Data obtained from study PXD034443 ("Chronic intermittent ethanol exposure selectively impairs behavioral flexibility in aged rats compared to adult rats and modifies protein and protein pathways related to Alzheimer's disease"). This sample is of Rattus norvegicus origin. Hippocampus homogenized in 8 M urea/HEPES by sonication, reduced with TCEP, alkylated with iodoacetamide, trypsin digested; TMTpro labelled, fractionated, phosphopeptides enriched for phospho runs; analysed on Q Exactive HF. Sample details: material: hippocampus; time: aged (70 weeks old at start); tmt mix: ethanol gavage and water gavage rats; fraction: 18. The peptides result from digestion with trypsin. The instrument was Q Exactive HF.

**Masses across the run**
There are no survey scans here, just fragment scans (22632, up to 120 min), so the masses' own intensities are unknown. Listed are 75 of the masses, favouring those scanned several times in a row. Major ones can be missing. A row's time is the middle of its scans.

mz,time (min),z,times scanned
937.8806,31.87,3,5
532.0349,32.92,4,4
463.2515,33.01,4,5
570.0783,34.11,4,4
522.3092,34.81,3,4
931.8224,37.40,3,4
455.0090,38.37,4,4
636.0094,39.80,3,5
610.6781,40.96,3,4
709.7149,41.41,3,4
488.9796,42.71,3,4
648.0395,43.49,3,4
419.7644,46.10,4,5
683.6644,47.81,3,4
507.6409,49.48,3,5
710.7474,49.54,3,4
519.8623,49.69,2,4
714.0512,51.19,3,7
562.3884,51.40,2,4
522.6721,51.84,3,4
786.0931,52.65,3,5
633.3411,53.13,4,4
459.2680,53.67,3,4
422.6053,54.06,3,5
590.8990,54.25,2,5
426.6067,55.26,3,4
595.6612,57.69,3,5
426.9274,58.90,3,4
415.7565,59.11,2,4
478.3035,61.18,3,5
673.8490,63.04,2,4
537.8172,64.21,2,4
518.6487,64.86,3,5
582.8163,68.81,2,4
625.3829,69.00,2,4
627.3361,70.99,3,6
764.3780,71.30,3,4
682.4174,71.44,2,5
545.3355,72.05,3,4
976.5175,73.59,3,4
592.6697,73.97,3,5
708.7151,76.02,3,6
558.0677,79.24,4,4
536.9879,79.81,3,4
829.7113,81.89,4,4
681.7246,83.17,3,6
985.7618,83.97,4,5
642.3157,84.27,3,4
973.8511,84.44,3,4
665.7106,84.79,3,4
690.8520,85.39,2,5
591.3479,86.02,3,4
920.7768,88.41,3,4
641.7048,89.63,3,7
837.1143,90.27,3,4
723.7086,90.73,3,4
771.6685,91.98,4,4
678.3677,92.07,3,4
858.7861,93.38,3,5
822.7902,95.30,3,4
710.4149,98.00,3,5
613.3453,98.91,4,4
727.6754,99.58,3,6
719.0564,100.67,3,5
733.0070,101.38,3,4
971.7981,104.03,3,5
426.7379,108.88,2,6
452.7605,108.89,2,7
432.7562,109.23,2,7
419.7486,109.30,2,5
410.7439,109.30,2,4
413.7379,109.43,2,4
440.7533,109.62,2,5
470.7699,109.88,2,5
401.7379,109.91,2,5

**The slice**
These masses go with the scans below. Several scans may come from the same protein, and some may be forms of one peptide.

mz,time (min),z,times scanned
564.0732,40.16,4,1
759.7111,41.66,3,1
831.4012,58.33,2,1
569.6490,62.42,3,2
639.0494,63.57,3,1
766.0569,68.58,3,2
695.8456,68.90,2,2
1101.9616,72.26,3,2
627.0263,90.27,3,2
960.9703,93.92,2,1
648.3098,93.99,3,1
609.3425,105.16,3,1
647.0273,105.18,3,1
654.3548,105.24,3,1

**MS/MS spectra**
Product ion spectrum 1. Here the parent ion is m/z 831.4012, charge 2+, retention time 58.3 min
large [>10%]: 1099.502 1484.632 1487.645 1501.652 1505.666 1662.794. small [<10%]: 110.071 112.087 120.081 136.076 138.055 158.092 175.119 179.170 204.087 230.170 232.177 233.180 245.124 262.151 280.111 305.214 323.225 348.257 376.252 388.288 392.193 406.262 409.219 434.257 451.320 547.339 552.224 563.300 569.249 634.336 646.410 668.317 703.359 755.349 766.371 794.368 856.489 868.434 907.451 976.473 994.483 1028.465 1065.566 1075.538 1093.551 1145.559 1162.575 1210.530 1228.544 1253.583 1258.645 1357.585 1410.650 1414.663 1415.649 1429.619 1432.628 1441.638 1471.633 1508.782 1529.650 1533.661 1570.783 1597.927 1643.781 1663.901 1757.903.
Marked peaks:
m/z 175.119: y1
m/z 262.151: y2
m/z 409.219: y3
m/z 569.249: y4
m/z 668.317: y5
m/z 755.349: y6
m/z 868.434: y7
m/z 1028.465: y8
m/z 1099.502: y9
m/z 1228.544: y10
m/z 434.257: b1
m/z 563.300: b2
m/z 634.336: b3
m/z 794.368: b4
m/z 907.451: b5
m/z 994.483: b6
m/z 1093.551: b7
m/z 1253.583: b8
m/z 158.092: y1-NH3
m/z 245.124: y2-NH3
m/z 392.193: y3-NH3
m/z 552.224: y4-NH3
m/z 1210.530: y10-H2O
m/z 976.473: b6-H2O
m/z 1075.538: b7-H2O
m/z 406.262: a1
m/z 766.371: a4
m/z 112.087: imm(R-NH3)
m/z 120.081: imm(F)
m/z 305.214: tag ion
Likeliest peptide: [TMTpro]-EEAC[Carbamidomethyl]LSVC[Carbamidomethyl]FSR - 99%
Protein: Geranylgeranyl transferase type-2 subunit alpha (Rabggta, Q08602)

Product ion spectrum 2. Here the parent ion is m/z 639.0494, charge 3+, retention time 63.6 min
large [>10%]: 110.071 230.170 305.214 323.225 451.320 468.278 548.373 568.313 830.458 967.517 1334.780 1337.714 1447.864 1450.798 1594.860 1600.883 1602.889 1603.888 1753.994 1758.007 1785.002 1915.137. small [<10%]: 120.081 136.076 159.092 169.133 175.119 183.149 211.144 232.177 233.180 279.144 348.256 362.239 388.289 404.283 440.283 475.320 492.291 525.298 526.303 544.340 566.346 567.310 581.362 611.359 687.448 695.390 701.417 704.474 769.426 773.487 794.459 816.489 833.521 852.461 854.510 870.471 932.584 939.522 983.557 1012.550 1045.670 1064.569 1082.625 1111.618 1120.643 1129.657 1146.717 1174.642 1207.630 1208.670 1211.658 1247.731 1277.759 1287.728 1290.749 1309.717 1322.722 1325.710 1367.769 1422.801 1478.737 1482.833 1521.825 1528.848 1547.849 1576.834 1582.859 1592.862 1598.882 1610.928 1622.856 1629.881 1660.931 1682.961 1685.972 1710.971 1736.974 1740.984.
Marked peaks:
m/z 451.320: y1
m/z 548.373: y2
m/z 704.474: y3
m/z 833.521: y4
m/z 932.584: y5
m/z 1045.670: y6
m/z 1146.717: y7
m/z 1277.759: y8
m/z 1334.780: y9
m/z 1447.864: y10
m/z 468.278: b1
m/z 581.362: b2
m/z 769.426: b4
m/z 870.471: b5
m/z 983.557: b6
m/z 1082.625: b7
m/z 1211.658: b8
m/z 1367.769: b9
m/z 687.448: y3-NH3
m/z 816.489: y4-NH3
m/z 852.461: b5-H2O
m/z 440.283: a1
m/z 1915.137: prec
m/z 136.076: imm(Y)
m/z 305.214: tag ion
Likeliest peptide: [TMTpro]-YLGMTLVERPK[TMTpro] - 99%
Protein: Low density lipoprotein receptor adapter protein 1 (Ldlrap1, D3ZAR1)

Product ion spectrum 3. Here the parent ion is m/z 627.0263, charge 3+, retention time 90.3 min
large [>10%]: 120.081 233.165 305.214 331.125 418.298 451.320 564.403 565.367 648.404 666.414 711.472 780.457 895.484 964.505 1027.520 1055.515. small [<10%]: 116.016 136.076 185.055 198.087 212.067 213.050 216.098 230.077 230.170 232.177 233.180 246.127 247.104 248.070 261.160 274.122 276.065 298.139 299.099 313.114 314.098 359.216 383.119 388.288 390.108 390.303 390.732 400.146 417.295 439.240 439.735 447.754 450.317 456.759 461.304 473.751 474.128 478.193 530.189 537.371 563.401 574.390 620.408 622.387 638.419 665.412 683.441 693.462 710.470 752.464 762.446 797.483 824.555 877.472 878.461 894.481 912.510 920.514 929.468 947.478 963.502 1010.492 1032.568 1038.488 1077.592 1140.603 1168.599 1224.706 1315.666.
Marked peaks:
m/z 451.320: y1
m/z 564.403: y2
m/z 711.472: y3
m/z 824.555: y4
m/z 418.298: b1
m/z 565.367: b2
m/z 666.414: b3
m/z 780.457: b4
m/z 895.484: b5
m/z 1055.515: b6
m/z 1168.599: b7
m/z 1315.666: b8
m/z 693.462: y3-H2O
m/z 648.404: b3-H2O
m/z 762.446: b4-H2O
m/z 877.472: b5-H2O
m/z 878.461: b5-NH3
m/z 1038.488: b6-NH3
m/z 390.303: a1
m/z 537.371: a2
m/z 638.419: a3
m/z 752.464: a4
m/z 1027.520: a6
m/z 1140.603: a7
m/z 198.087: int. TN-H2O
m/z 216.098: int. TN
m/z 230.077: int. ND
m/z 233.165: int. IF-CO
m/z 246.127: int. C[Carbamidomethyl]I-CO
m/z 248.070: int. DC[Carbamidomethyl]-CO
m/z 261.160: int. IF
m/z 274.122: int. C[Carbamidomethyl]I
m/z 276.065: int. DC[Carbamidomethyl]
m/z 313.114: int. TND-H2O
m/z 331.125: int. TND
m/z 390.108: int. NDC[Carbamidomethyl]
m/z 478.193: int. FTND
m/z 120.081: imm(F)
m/z 305.214: tag ion
Likeliest peptide: [TMTpro]-LFTNDC[Carbamidomethyl]IFLK[TMTpro] - 99%
Protein: LysM and putative peptidoglycan-binding domain-containing protein 2 (Lysmd2, A0A8J8XSR6)

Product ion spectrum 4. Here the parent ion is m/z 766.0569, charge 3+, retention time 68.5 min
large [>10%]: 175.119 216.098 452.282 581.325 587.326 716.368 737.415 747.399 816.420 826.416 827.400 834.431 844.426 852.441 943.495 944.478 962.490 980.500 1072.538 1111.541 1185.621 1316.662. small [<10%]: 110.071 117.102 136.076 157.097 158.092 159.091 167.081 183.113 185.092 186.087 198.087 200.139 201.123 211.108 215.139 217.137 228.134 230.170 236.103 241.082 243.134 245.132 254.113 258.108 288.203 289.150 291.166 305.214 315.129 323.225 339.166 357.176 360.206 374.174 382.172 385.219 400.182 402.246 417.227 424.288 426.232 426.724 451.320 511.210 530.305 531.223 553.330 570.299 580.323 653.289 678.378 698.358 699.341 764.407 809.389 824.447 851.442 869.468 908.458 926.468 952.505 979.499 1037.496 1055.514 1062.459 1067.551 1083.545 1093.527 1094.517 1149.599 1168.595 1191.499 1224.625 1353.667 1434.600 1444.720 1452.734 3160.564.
Marked peaks:
m/z 175.119: y1
m/z 288.203: y2
m/z 402.246: y3
m/z 530.305: y4
m/z 587.326: y5
m/z 716.368: y6
m/z 844.426: y7
m/z 943.495: y8
m/z 1072.538: y9
m/z 1185.621: y10
m/z 1316.662: y11
m/z 1444.720: y12
m/z 452.282: b1
m/z 581.325: b2
m/z 678.378: b3
m/z 852.441: b5
m/z 980.500: b6
m/z 1111.541: b7
m/z 1224.625: b8
m/z 1353.667: b9
m/z 1452.734: b10
m/z 158.092: y1-NH3
m/z 385.219: y3-NH3
m/z 570.299: y5-NH3
m/z 698.358: y6-H2O
m/z 699.341: y6-NH3
m/z 826.416: y7-H2O
m/z 827.400: y7-NH3
m/z 926.468: y8-NH3
m/z 1055.514: y9-NH3
m/z 1168.595: y10-NH3
m/z 747.399: b4-H2O
m/z 834.431: b5-H2O
m/z 962.490: b6-H2O
m/z 1093.527: b7-H2O
m/z 1094.517: b7-NH3
m/z 424.288: a1
m/z 553.330: a2
m/z 824.447: a5
m/z 952.505: a6
m/z 1083.545: a7
m/z 157.097: int. PS-CO
m/z 167.081: int. PS-H2O
m/z 185.092: int. PS
m/z 186.087: int. GQ
m/z 198.087: int. SQ-H2O
m/z 200.139: int. VQ-CO
m/z 215.139: int. IE-CO
m/z 216.098: int. SQ
m/z 217.137: int. MI-CO
m/z 228.134: int. VQ
m/z 243.134: int. IE
m/z 245.132: int. MI
m/z 258.108: int. QE
m/z 315.129: int. QEG
m/z 339.166: int. EVQ-H2O
m/z 357.176: int. EVQ
m/z 374.174: int. MIE
m/z 400.182: int. PSSQ
m/z 531.223: int. PSSQM
m/z 305.214: tag ion
Likeliest peptide: [TMTpro]-FEPSSQMIEVQEGQNLR - 99%
Protein: Nodal modulator 1 (Nomo1, D3ZSA9)

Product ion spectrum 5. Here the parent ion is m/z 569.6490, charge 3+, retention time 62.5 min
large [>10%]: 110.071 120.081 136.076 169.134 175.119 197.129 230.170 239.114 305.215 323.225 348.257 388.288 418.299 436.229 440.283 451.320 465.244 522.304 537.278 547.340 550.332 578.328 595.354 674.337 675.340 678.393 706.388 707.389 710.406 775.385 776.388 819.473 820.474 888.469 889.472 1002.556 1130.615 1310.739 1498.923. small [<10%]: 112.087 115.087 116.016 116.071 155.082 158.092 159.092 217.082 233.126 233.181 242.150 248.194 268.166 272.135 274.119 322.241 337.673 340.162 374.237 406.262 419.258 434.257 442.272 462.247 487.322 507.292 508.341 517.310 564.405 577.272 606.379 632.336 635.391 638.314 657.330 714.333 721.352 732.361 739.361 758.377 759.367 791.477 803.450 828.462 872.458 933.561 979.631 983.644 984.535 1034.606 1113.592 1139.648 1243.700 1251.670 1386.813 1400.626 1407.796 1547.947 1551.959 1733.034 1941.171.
Marked peaks:
m/z 175.119: y1
m/z 436.229: y3
m/z 537.278: y4
m/z 674.337: y5
m/z 337.673: y5++
m/z 775.385: y6
m/z 888.469: y7
m/z 465.244: b1
m/z 578.328: b2
m/z 706.388: b3
m/z 819.473: b4
m/z 158.092: y1-NH3
m/z 272.135: y2-NH3
m/z 984.535: y8-NH3
m/z 550.332: a2
m/z 678.393: a3
m/z 791.477: a4
m/z 340.162: int. THT
m/z 110.071: imm(H)
m/z 112.087: imm(R-NH3)
m/z 120.081: imm(F)
m/z 305.215: tag ion
Likeliest peptide: [TMTpro]-C[Carbamidomethyl]LQLLTHTFNR - 99%
Protein: Kinesin-like protein KIF1B (Kif1b, O88658)

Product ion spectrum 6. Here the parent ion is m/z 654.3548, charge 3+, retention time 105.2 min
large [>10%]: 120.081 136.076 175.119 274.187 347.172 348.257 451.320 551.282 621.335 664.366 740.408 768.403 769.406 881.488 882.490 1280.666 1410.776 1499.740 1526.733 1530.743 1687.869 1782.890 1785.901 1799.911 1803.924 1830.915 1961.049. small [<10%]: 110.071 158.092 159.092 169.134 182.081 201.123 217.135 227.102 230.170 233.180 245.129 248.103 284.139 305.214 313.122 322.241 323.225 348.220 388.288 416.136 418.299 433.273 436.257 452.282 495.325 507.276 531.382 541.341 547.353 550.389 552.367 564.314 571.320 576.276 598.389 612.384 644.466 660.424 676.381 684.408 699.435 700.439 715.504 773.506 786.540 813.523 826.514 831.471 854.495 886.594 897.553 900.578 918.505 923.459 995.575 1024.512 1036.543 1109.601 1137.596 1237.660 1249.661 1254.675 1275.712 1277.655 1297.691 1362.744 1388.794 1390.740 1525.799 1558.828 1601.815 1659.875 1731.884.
Marked peaks: none
Likeliest peptide: unidentified

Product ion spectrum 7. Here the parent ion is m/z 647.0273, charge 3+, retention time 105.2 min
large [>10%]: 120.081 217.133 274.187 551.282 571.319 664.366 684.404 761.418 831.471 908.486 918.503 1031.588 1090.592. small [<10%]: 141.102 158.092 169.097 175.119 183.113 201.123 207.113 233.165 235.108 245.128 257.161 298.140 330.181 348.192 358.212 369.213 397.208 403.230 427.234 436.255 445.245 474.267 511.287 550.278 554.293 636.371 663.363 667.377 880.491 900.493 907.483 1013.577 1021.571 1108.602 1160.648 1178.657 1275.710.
Marked peaks:
m/z 175.119: y1
m/z 274.187: y2
m/z 403.230: y3
m/z 474.267: y4
m/z 571.319: y5
m/z 684.404: y6
m/z 831.471: y7
m/z 918.503: y8
m/z 1031.588: y9
m/z 1178.657: y10
m/z 1275.710: y11
m/z 436.255: b1
m/z 551.282: b2
m/z 664.366: b3
m/z 761.418: b4
m/z 908.486: b5
m/z 1021.571: b6
m/z 1108.602: b7
m/z 158.092: y1-NH3
m/z 257.161: y2-NH3
m/z 554.293: y5-NH3
m/z 667.377: y6-NH3
m/z 900.493: y8-H2O
m/z 1013.577: y9-H2O
m/z 1160.648: y10-H2O
m/z 1090.592: b7-H2O
m/z 636.371: a3
m/z 880.491: a5
m/z 141.102: int. PA-CO
m/z 169.097: int. PA
m/z 183.113: int. LS-H2O
m/z 201.123: int. LS
m/z 207.113: int. SF-CO
m/z 217.133: int. PF-CO
m/z 235.108: int. SF
m/z 245.128: int. PF
m/z 298.140: int. PAE
m/z 330.181: int. FLS-H2O
m/z 348.192: int. FLS
m/z 358.212: int. IPF
m/z 397.208: int. PAEV
m/z 445.245: int. PFLS
m/z 120.081: imm(F)
Likeliest peptide: [TMTpro]-MDIPFLSFLPAEVR - 99%
Protein: YjeF N-terminal domain containing 3 (Yjefn3, F1M695)

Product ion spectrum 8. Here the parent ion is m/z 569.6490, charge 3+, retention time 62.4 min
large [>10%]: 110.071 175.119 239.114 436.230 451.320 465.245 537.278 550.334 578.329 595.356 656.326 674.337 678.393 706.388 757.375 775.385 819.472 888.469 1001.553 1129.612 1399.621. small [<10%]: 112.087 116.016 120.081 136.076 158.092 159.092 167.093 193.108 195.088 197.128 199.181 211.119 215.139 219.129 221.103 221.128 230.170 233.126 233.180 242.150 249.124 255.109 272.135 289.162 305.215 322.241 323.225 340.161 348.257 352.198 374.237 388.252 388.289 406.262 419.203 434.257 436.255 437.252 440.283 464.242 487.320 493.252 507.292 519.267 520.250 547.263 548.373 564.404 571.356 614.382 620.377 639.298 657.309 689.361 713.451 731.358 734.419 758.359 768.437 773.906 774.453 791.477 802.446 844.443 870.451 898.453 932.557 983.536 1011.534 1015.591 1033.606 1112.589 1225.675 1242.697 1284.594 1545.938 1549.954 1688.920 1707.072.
Same precursor as scan 5 and at about the same time. The peaks in common include that scan's b3, b4, y1, y3, y4, y5, y6 and y7.
Marked peaks:
m/z 175.119: y1
m/z 289.162: y2
m/z 436.230: y3
m/z 537.278: y4
m/z 674.337: y5
m/z 775.385: y6
m/z 888.469: y7
m/z 1001.553: y8
m/z 1129.612: y9
m/z 1242.697: y10
m/z 465.245: b1
m/z 578.329: b2
m/z 706.388: b3
m/z 819.472: b4
m/z 932.557: b5
m/z 1033.606: b6
m/z 158.092: y1-NH3
m/z 272.135: y2-NH3
m/z 419.203: y3-NH3
m/z 519.267: y4-H2O
m/z 520.250: y4-NH3
m/z 656.326: y5-H2O
m/z 657.309: y5-NH3
m/z 757.375: y6-H2O
m/z 758.359: y6-NH3
m/z 870.451: y7-H2O
m/z 983.536: y8-H2O
m/z 1112.589: y9-NH3
m/z 1225.675: y10-NH3
m/z 689.361: b3-NH3
m/z 802.446: b4-NH3
m/z 1015.591: b6-H2O
m/z 437.252: a1
m/z 550.334: a2
m/z 678.393: a3
m/z 791.477: a4
m/z 197.128: int. LT-H2O
m/z 211.119: int. TH-CO
m/z 215.139: int. LT
m/z 221.103: int. TH-H2O
m/z 221.128: int. TF-CO
m/z 239.114: int. TH
m/z 242.150: int. LQ
m/z 249.124: int. TF
m/z 340.161: int. THT
m/z 352.198: int. LTH
m/z 110.071: imm(H)
m/z 112.087: imm(R-NH3)
m/z 120.081: imm(F)
m/z 305.215: tag ion
Likeliest peptide: [TMTpro]-C[Carbamidomethyl]LQLLTHTFNR - 99%
Protein: Kinesin-like protein KIF1B (Kif1b, O88658)

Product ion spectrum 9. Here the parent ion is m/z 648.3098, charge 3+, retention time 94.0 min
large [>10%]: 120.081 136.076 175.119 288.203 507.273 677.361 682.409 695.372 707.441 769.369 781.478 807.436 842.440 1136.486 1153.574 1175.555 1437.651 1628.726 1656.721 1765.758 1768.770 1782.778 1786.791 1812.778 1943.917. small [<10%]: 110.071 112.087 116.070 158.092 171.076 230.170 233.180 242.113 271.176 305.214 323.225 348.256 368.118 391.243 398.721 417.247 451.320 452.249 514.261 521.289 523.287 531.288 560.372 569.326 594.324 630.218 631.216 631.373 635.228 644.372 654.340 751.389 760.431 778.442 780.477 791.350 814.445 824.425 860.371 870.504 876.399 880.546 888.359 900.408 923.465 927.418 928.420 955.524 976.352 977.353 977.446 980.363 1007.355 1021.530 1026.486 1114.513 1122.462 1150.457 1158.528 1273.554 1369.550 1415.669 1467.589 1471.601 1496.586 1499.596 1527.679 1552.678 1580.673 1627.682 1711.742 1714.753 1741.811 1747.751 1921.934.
Marked peaks:
m/z 175.119: y1
m/z 288.203: y2
m/z 417.247: y3
m/z 531.288: y4
m/z 644.372: y5
m/z 807.436: y6
m/z 1021.530: y8
m/z 507.273: b2
m/z 654.340: b3
m/z 791.350: b4
m/z 1136.486: b7
m/z 158.092: y1-NH3
m/z 271.176: y2-NH3
m/z 514.261: y4-NH3
m/z 112.087: imm(R-NH3)
m/z 120.081: imm(F)
m/z 136.076: imm(Y)
m/z 305.214: tag ion
Likeliest peptide: [TMTpro]-SDFDMVDYLNELR with a sodium ion in place of a proton (+21.982 Da) (unlocalised) - 90%
Protein: Importin subunit beta-1 (Kpnb1, P52296)

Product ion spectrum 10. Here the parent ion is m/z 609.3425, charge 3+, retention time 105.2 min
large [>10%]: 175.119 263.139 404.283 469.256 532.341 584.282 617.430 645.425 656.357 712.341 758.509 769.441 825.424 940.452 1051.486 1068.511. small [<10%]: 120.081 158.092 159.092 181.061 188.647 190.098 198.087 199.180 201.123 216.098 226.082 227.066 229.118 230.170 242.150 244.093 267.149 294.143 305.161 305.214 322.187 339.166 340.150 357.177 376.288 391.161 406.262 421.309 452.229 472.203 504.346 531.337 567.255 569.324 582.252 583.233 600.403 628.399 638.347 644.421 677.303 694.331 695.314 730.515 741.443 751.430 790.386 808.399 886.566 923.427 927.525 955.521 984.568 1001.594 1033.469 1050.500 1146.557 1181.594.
Marked peaks:
m/z 175.119: y1
m/z 322.187: y2
m/z 469.256: y3
m/z 584.282: y4
m/z 712.341: y5
m/z 825.424: y6
m/z 940.452: y7
m/z 1068.511: y8
m/z 1181.594: y9
m/z 404.283: b1
m/z 532.341: b2
m/z 645.425: b3
m/z 758.509: b4
m/z 886.566: b5
m/z 1001.594: b6
m/z 158.092: y1-NH3
m/z 305.161: y2-NH3
m/z 452.229: y3-NH3
m/z 567.255: y4-NH3
m/z 694.331: y5-H2O
m/z 695.314: y5-NH3
m/z 808.399: y6-NH3
m/z 923.427: y7-NH3
m/z 1050.500: y8-H2O
m/z 1051.486: y8-NH3
m/z 628.399: b3-NH3
m/z 984.568: b6-NH3
m/z 376.288: a1
m/z 504.346: a2
m/z 617.430: a3
m/z 730.515: a4
m/z 201.123: int. DL-CO
m/z 216.098: int. QD-CO
m/z 229.118: int. DL
m/z 242.150: int. QL
m/z 244.093: int. QD
m/z 357.177: int. LQD
m/z 391.161: int. QDF
m/z 472.203: int. DLQD
m/z 120.081: imm(F)
m/z 305.214: tag ion
Likeliest peptide: [TMTpro]-VQLLQDLQDFFR - 99%
Protein: SLIT-ROBO Rho GTPase-activating protein 2 (Srgap2, D4A208)

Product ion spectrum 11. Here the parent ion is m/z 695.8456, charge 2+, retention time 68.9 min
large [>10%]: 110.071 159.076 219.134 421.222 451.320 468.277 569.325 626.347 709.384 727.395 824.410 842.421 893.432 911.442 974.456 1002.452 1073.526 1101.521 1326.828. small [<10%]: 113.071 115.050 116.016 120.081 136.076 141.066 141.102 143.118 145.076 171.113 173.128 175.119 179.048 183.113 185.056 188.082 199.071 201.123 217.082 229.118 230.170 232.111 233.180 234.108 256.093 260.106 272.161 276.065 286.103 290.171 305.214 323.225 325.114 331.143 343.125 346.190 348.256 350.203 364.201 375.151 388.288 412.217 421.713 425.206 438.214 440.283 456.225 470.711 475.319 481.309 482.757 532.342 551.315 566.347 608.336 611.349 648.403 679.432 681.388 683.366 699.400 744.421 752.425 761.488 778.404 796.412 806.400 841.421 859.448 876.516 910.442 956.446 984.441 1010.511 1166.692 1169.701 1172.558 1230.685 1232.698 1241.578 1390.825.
Marked peaks:
m/z 219.134: y2
m/z 290.171: y3
m/z 468.277: b1
m/z 569.325: b2
m/z 626.347: b3
m/z 727.395: b4
m/z 842.421: b5
m/z 1002.452: b6
m/z 1101.521: b7
m/z 1172.558: b8
m/z 201.123: y2-H2O
m/z 272.161: y3-H2O
m/z 551.315: b2-H2O
m/z 608.336: b3-H2O
m/z 709.384: b4-H2O
m/z 824.410: b5-H2O
m/z 984.441: b6-H2O
m/z 1241.578: b9-H2O
m/z 440.283: a1
m/z 699.400: a4
m/z 974.456: a6
m/z 1073.526: a7
m/z 141.066: int. TG-H2O
m/z 143.118: int. VA-CO
m/z 159.076: int. TG
m/z 171.113: int. VA
m/z 199.071: int. TD-H2O
m/z 217.082: int. TD
m/z 232.111: int. C[Carbamidomethyl]V-CO
m/z 260.106: int. C[Carbamidomethyl]V
m/z 276.065: int. DC[Carbamidomethyl]
m/z 331.143: int. C[Carbamidomethyl]VA
m/z 375.151: int. TGTD
m/z 136.076: imm(Y)
m/z 305.214: tag ion
Likeliest peptide: [TMTpro]-YTGTDC[Carbamidomethyl]VASL - 99%
Protein: YjeF N-terminal domain containing 3 (Yjefn3, F1M695)

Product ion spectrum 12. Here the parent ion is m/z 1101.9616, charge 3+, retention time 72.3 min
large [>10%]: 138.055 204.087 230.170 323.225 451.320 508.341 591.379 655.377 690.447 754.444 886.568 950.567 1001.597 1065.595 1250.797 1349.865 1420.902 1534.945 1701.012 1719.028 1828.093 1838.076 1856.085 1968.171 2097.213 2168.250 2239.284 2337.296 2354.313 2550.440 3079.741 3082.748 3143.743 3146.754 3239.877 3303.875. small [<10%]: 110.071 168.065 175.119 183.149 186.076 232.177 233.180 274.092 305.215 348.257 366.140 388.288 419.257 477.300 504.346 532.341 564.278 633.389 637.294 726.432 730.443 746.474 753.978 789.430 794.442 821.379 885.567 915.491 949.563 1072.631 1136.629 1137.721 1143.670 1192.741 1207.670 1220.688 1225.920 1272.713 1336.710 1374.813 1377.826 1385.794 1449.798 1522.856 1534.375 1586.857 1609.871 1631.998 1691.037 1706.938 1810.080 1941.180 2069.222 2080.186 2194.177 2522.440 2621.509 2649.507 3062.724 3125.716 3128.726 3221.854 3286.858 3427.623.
Marked peaks: none
Likeliest peptide: no reliable match

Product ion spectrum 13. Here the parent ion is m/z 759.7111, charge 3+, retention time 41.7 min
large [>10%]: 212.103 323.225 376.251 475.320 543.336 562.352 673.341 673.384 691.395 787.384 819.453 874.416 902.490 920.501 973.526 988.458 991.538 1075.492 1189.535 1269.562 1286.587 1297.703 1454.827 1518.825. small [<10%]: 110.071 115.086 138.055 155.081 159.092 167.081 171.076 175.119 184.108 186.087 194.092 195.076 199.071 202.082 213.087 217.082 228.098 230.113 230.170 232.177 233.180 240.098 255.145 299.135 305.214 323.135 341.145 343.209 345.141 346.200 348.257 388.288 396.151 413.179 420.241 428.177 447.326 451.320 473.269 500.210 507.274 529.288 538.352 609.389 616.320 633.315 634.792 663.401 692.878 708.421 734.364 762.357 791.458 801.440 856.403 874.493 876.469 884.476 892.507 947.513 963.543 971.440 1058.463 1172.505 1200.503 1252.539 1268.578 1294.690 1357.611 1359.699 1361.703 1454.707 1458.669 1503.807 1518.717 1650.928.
Marked peaks:
m/z 175.119: y1
m/z 343.209: y3
m/z 529.288: y4
m/z 616.320: y5
m/z 673.341: y6
m/z 787.384: y7
m/z 874.416: y8
m/z 988.458: y9
m/z 1075.492: y10
m/z 1189.535: y11
m/z 1286.587: y12
m/z 1458.669: y14
m/z 376.251: b1
m/z 475.320: b2
m/z 562.352: b3
m/z 691.395: b4
m/z 819.453: b5
m/z 920.501: b6
m/z 991.538: b7
m/z 255.145: y2-NH3
m/z 856.403: y8-H2O
m/z 971.440: y9-NH3
m/z 1058.463: y10-NH3
m/z 1172.505: y11-NH3
m/z 1268.578: y12-H2O
m/z 1269.562: y12-NH3
m/z 634.792: y12-H2O++
m/z 673.384: b4-H2O
m/z 801.440: b5-H2O
m/z 902.490: b6-H2O
m/z 973.526: b7-H2O
m/z 348.257: a1
m/z 447.326: a2
m/z 663.401: a4
m/z 791.458: a5
m/z 892.507: a6
m/z 963.543: a7
m/z 184.108: int. PN-CO
m/z 199.071: int. SE-H2O
m/z 202.082: int. NS
m/z 212.103: int. PN
m/z 217.082: int. SE
m/z 230.113: int. QT
m/z 299.135: int. PNS
m/z 345.141: int. SEQ
m/z 413.179: int. PNSN
m/z 500.210: int. PNSNS
m/z 159.092: imm(W)
m/z 305.214: tag ion
Likeliest peptide: [TMTpro]-AVSEQTAPNSNSNGSWAPR - 99%
Protein: Lipase maturation factor 2 (Lmf2, A1L1J9)

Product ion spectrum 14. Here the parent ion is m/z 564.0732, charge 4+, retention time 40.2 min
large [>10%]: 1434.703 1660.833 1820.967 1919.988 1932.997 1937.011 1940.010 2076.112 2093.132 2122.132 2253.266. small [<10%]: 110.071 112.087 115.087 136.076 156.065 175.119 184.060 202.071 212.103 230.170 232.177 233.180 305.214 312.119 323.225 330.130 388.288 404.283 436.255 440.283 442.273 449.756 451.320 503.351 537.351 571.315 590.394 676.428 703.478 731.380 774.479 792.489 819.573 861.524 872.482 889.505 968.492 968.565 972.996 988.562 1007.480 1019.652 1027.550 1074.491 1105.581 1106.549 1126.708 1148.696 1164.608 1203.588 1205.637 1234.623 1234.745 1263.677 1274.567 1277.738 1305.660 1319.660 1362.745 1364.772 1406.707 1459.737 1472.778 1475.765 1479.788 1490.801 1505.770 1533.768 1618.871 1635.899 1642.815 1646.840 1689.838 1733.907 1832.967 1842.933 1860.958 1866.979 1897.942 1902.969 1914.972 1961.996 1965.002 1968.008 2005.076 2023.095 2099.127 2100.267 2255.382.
Marked peaks:
m/z 451.320: y1
m/z 819.573: y4
m/z 1019.652: y6
m/z 1148.696: y7
m/z 1277.738: y8
m/z 1364.772: y9
m/z 1479.788: y10
m/z 1635.899: y11
m/z 404.283: b1
m/z 503.351: b2
m/z 774.479: b4
m/z 889.505: b5
m/z 1105.581: b7
m/z 1234.623: b8
m/z 1305.660: b9
m/z 1434.703: b10
m/z 1533.768: b11
m/z 1646.840: b12
m/z 703.478: y3-NH3
m/z 1618.871: y11-NH3
m/z 1733.907: y12-NH3
m/z 1832.967: y13-NH3
m/z 872.482: b5-NH3
m/z 436.255: b5-H2O++
m/z 1406.707: a10
m/z 1505.770: a11
m/z 2253.266: prec
m/z 112.087: imm(R-NH3)
m/z 305.214: tag ion
Likeliest peptide: [TMTpro]-VVDRDSEEAEVIRK[TMTpro] - 99%
Protein: Poly [ADP-ribose] polymerase 1 (Parp1, P27008)

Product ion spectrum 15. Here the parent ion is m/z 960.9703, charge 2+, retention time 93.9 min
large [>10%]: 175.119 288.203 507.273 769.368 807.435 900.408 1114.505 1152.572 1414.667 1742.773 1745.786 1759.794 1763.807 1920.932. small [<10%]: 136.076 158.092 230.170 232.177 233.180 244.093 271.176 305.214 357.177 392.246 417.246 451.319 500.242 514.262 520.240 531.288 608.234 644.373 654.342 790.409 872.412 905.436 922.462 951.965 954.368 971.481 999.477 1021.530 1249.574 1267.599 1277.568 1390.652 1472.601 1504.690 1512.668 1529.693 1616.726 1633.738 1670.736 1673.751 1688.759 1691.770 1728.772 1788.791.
Compared with scan 9, this peptide measures about 21.98 Da lighter. Shared peaks include scan 9's b3, y1, y2, y3, y4, y5, y6 and y8. Shifted by that mass: that scan's b4 to 769.368, b7 to 1114.505.
Marked peaks:
m/z 175.119: y1
m/z 288.203: y2
m/z 417.246: y3
m/z 531.288: y4
m/z 644.373: y5
m/z 807.435: y6
m/z 922.462: y7
m/z 1021.530: y8
m/z 1152.572: y9
m/z 1267.599: y10
m/z 1414.667: y11
m/z 1529.693: y12
m/z 392.246: b1
m/z 507.273: b2
m/z 654.342: b3
m/z 769.368: b4
m/z 900.408: b5
m/z 999.477: b6
m/z 1114.505: b7
m/z 1277.568: b8
m/z 1390.652: b9
m/z 1504.690: b10
m/z 1633.738: b11
m/z 158.092: y1-NH3
m/z 271.176: y2-NH3
m/z 514.262: y4-NH3
m/z 790.409: y6-NH3
m/z 905.436: y7-NH3
m/z 1512.668: y12-NH3
m/z 872.412: a5
m/z 971.481: a6
m/z 1249.574: a8
m/z 951.965: prec-H2O++
m/z 1920.932: prec
m/z 244.093: int. NE
m/z 357.177: int. LNE
m/z 520.240: int. YLNE
m/z 136.076: imm(Y)
m/z 305.214: tag ion
Likeliest peptide: [TMTpro]-SDFDMVDYLNELR - 99%
Protein: Importin subunit beta-1 (Kpnb1, P52296)

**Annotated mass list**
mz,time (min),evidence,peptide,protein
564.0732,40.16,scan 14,[TMTpro]-VVDRDSEEAEVIRK[TMTpro],Parp1
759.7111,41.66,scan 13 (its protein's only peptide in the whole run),[TMTpro]-AVSEQTAPNSNSNGSWAPR,Lmf2 (rests on one peptide)
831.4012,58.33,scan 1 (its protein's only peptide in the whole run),[TMTpro]-EEAC[Carbamidomethyl]LSVC[Carbamidomethyl]FSR,Rabggta (rests on one peptide)
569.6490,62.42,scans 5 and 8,[TMTpro]-C[Carbamidomethyl]LQLLTHTFNR,Kif1b
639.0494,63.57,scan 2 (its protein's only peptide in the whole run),[TMTpro]-YLGMTLVERPK[TMTpro],Ldlrap1 (rests on one peptide)
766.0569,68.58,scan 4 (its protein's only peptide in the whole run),[TMTpro]-FEPSSQMIEVQEGQNLR,Nomo1 (rests on one peptide)
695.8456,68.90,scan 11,[TMTpro]-YTGTDC[Carbamidomethyl]VASL,Yjefn3
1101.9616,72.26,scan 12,unlabelled,-
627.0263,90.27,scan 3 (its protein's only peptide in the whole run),[TMTpro]-LFTNDC[Carbamidomethyl]IFLK[TMTpro],Lysmd2 (rests on one peptide)
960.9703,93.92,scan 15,[TMTpro]-SDFDMVDYLNELR,Kpnb1
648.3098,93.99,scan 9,"[TMTpro]-SDFDMVDYLNELR plus a sodium ion in place of a proton (+21.982 Da), site not determined",Kpnb1
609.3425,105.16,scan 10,[TMTpro]-VQLLQDLQDFFR,Srgap2
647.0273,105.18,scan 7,[TMTpro]-MDIPFLSFLPAEVR,Yjefn3
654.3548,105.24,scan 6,unlabelled,-

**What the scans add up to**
- Scans 7 and 11: 2 peptides of YjeF N-terminal domain containing 3 (Yjefn3, F1M695). These scans cover residues 152-165 and 272-281 of its 281 residues.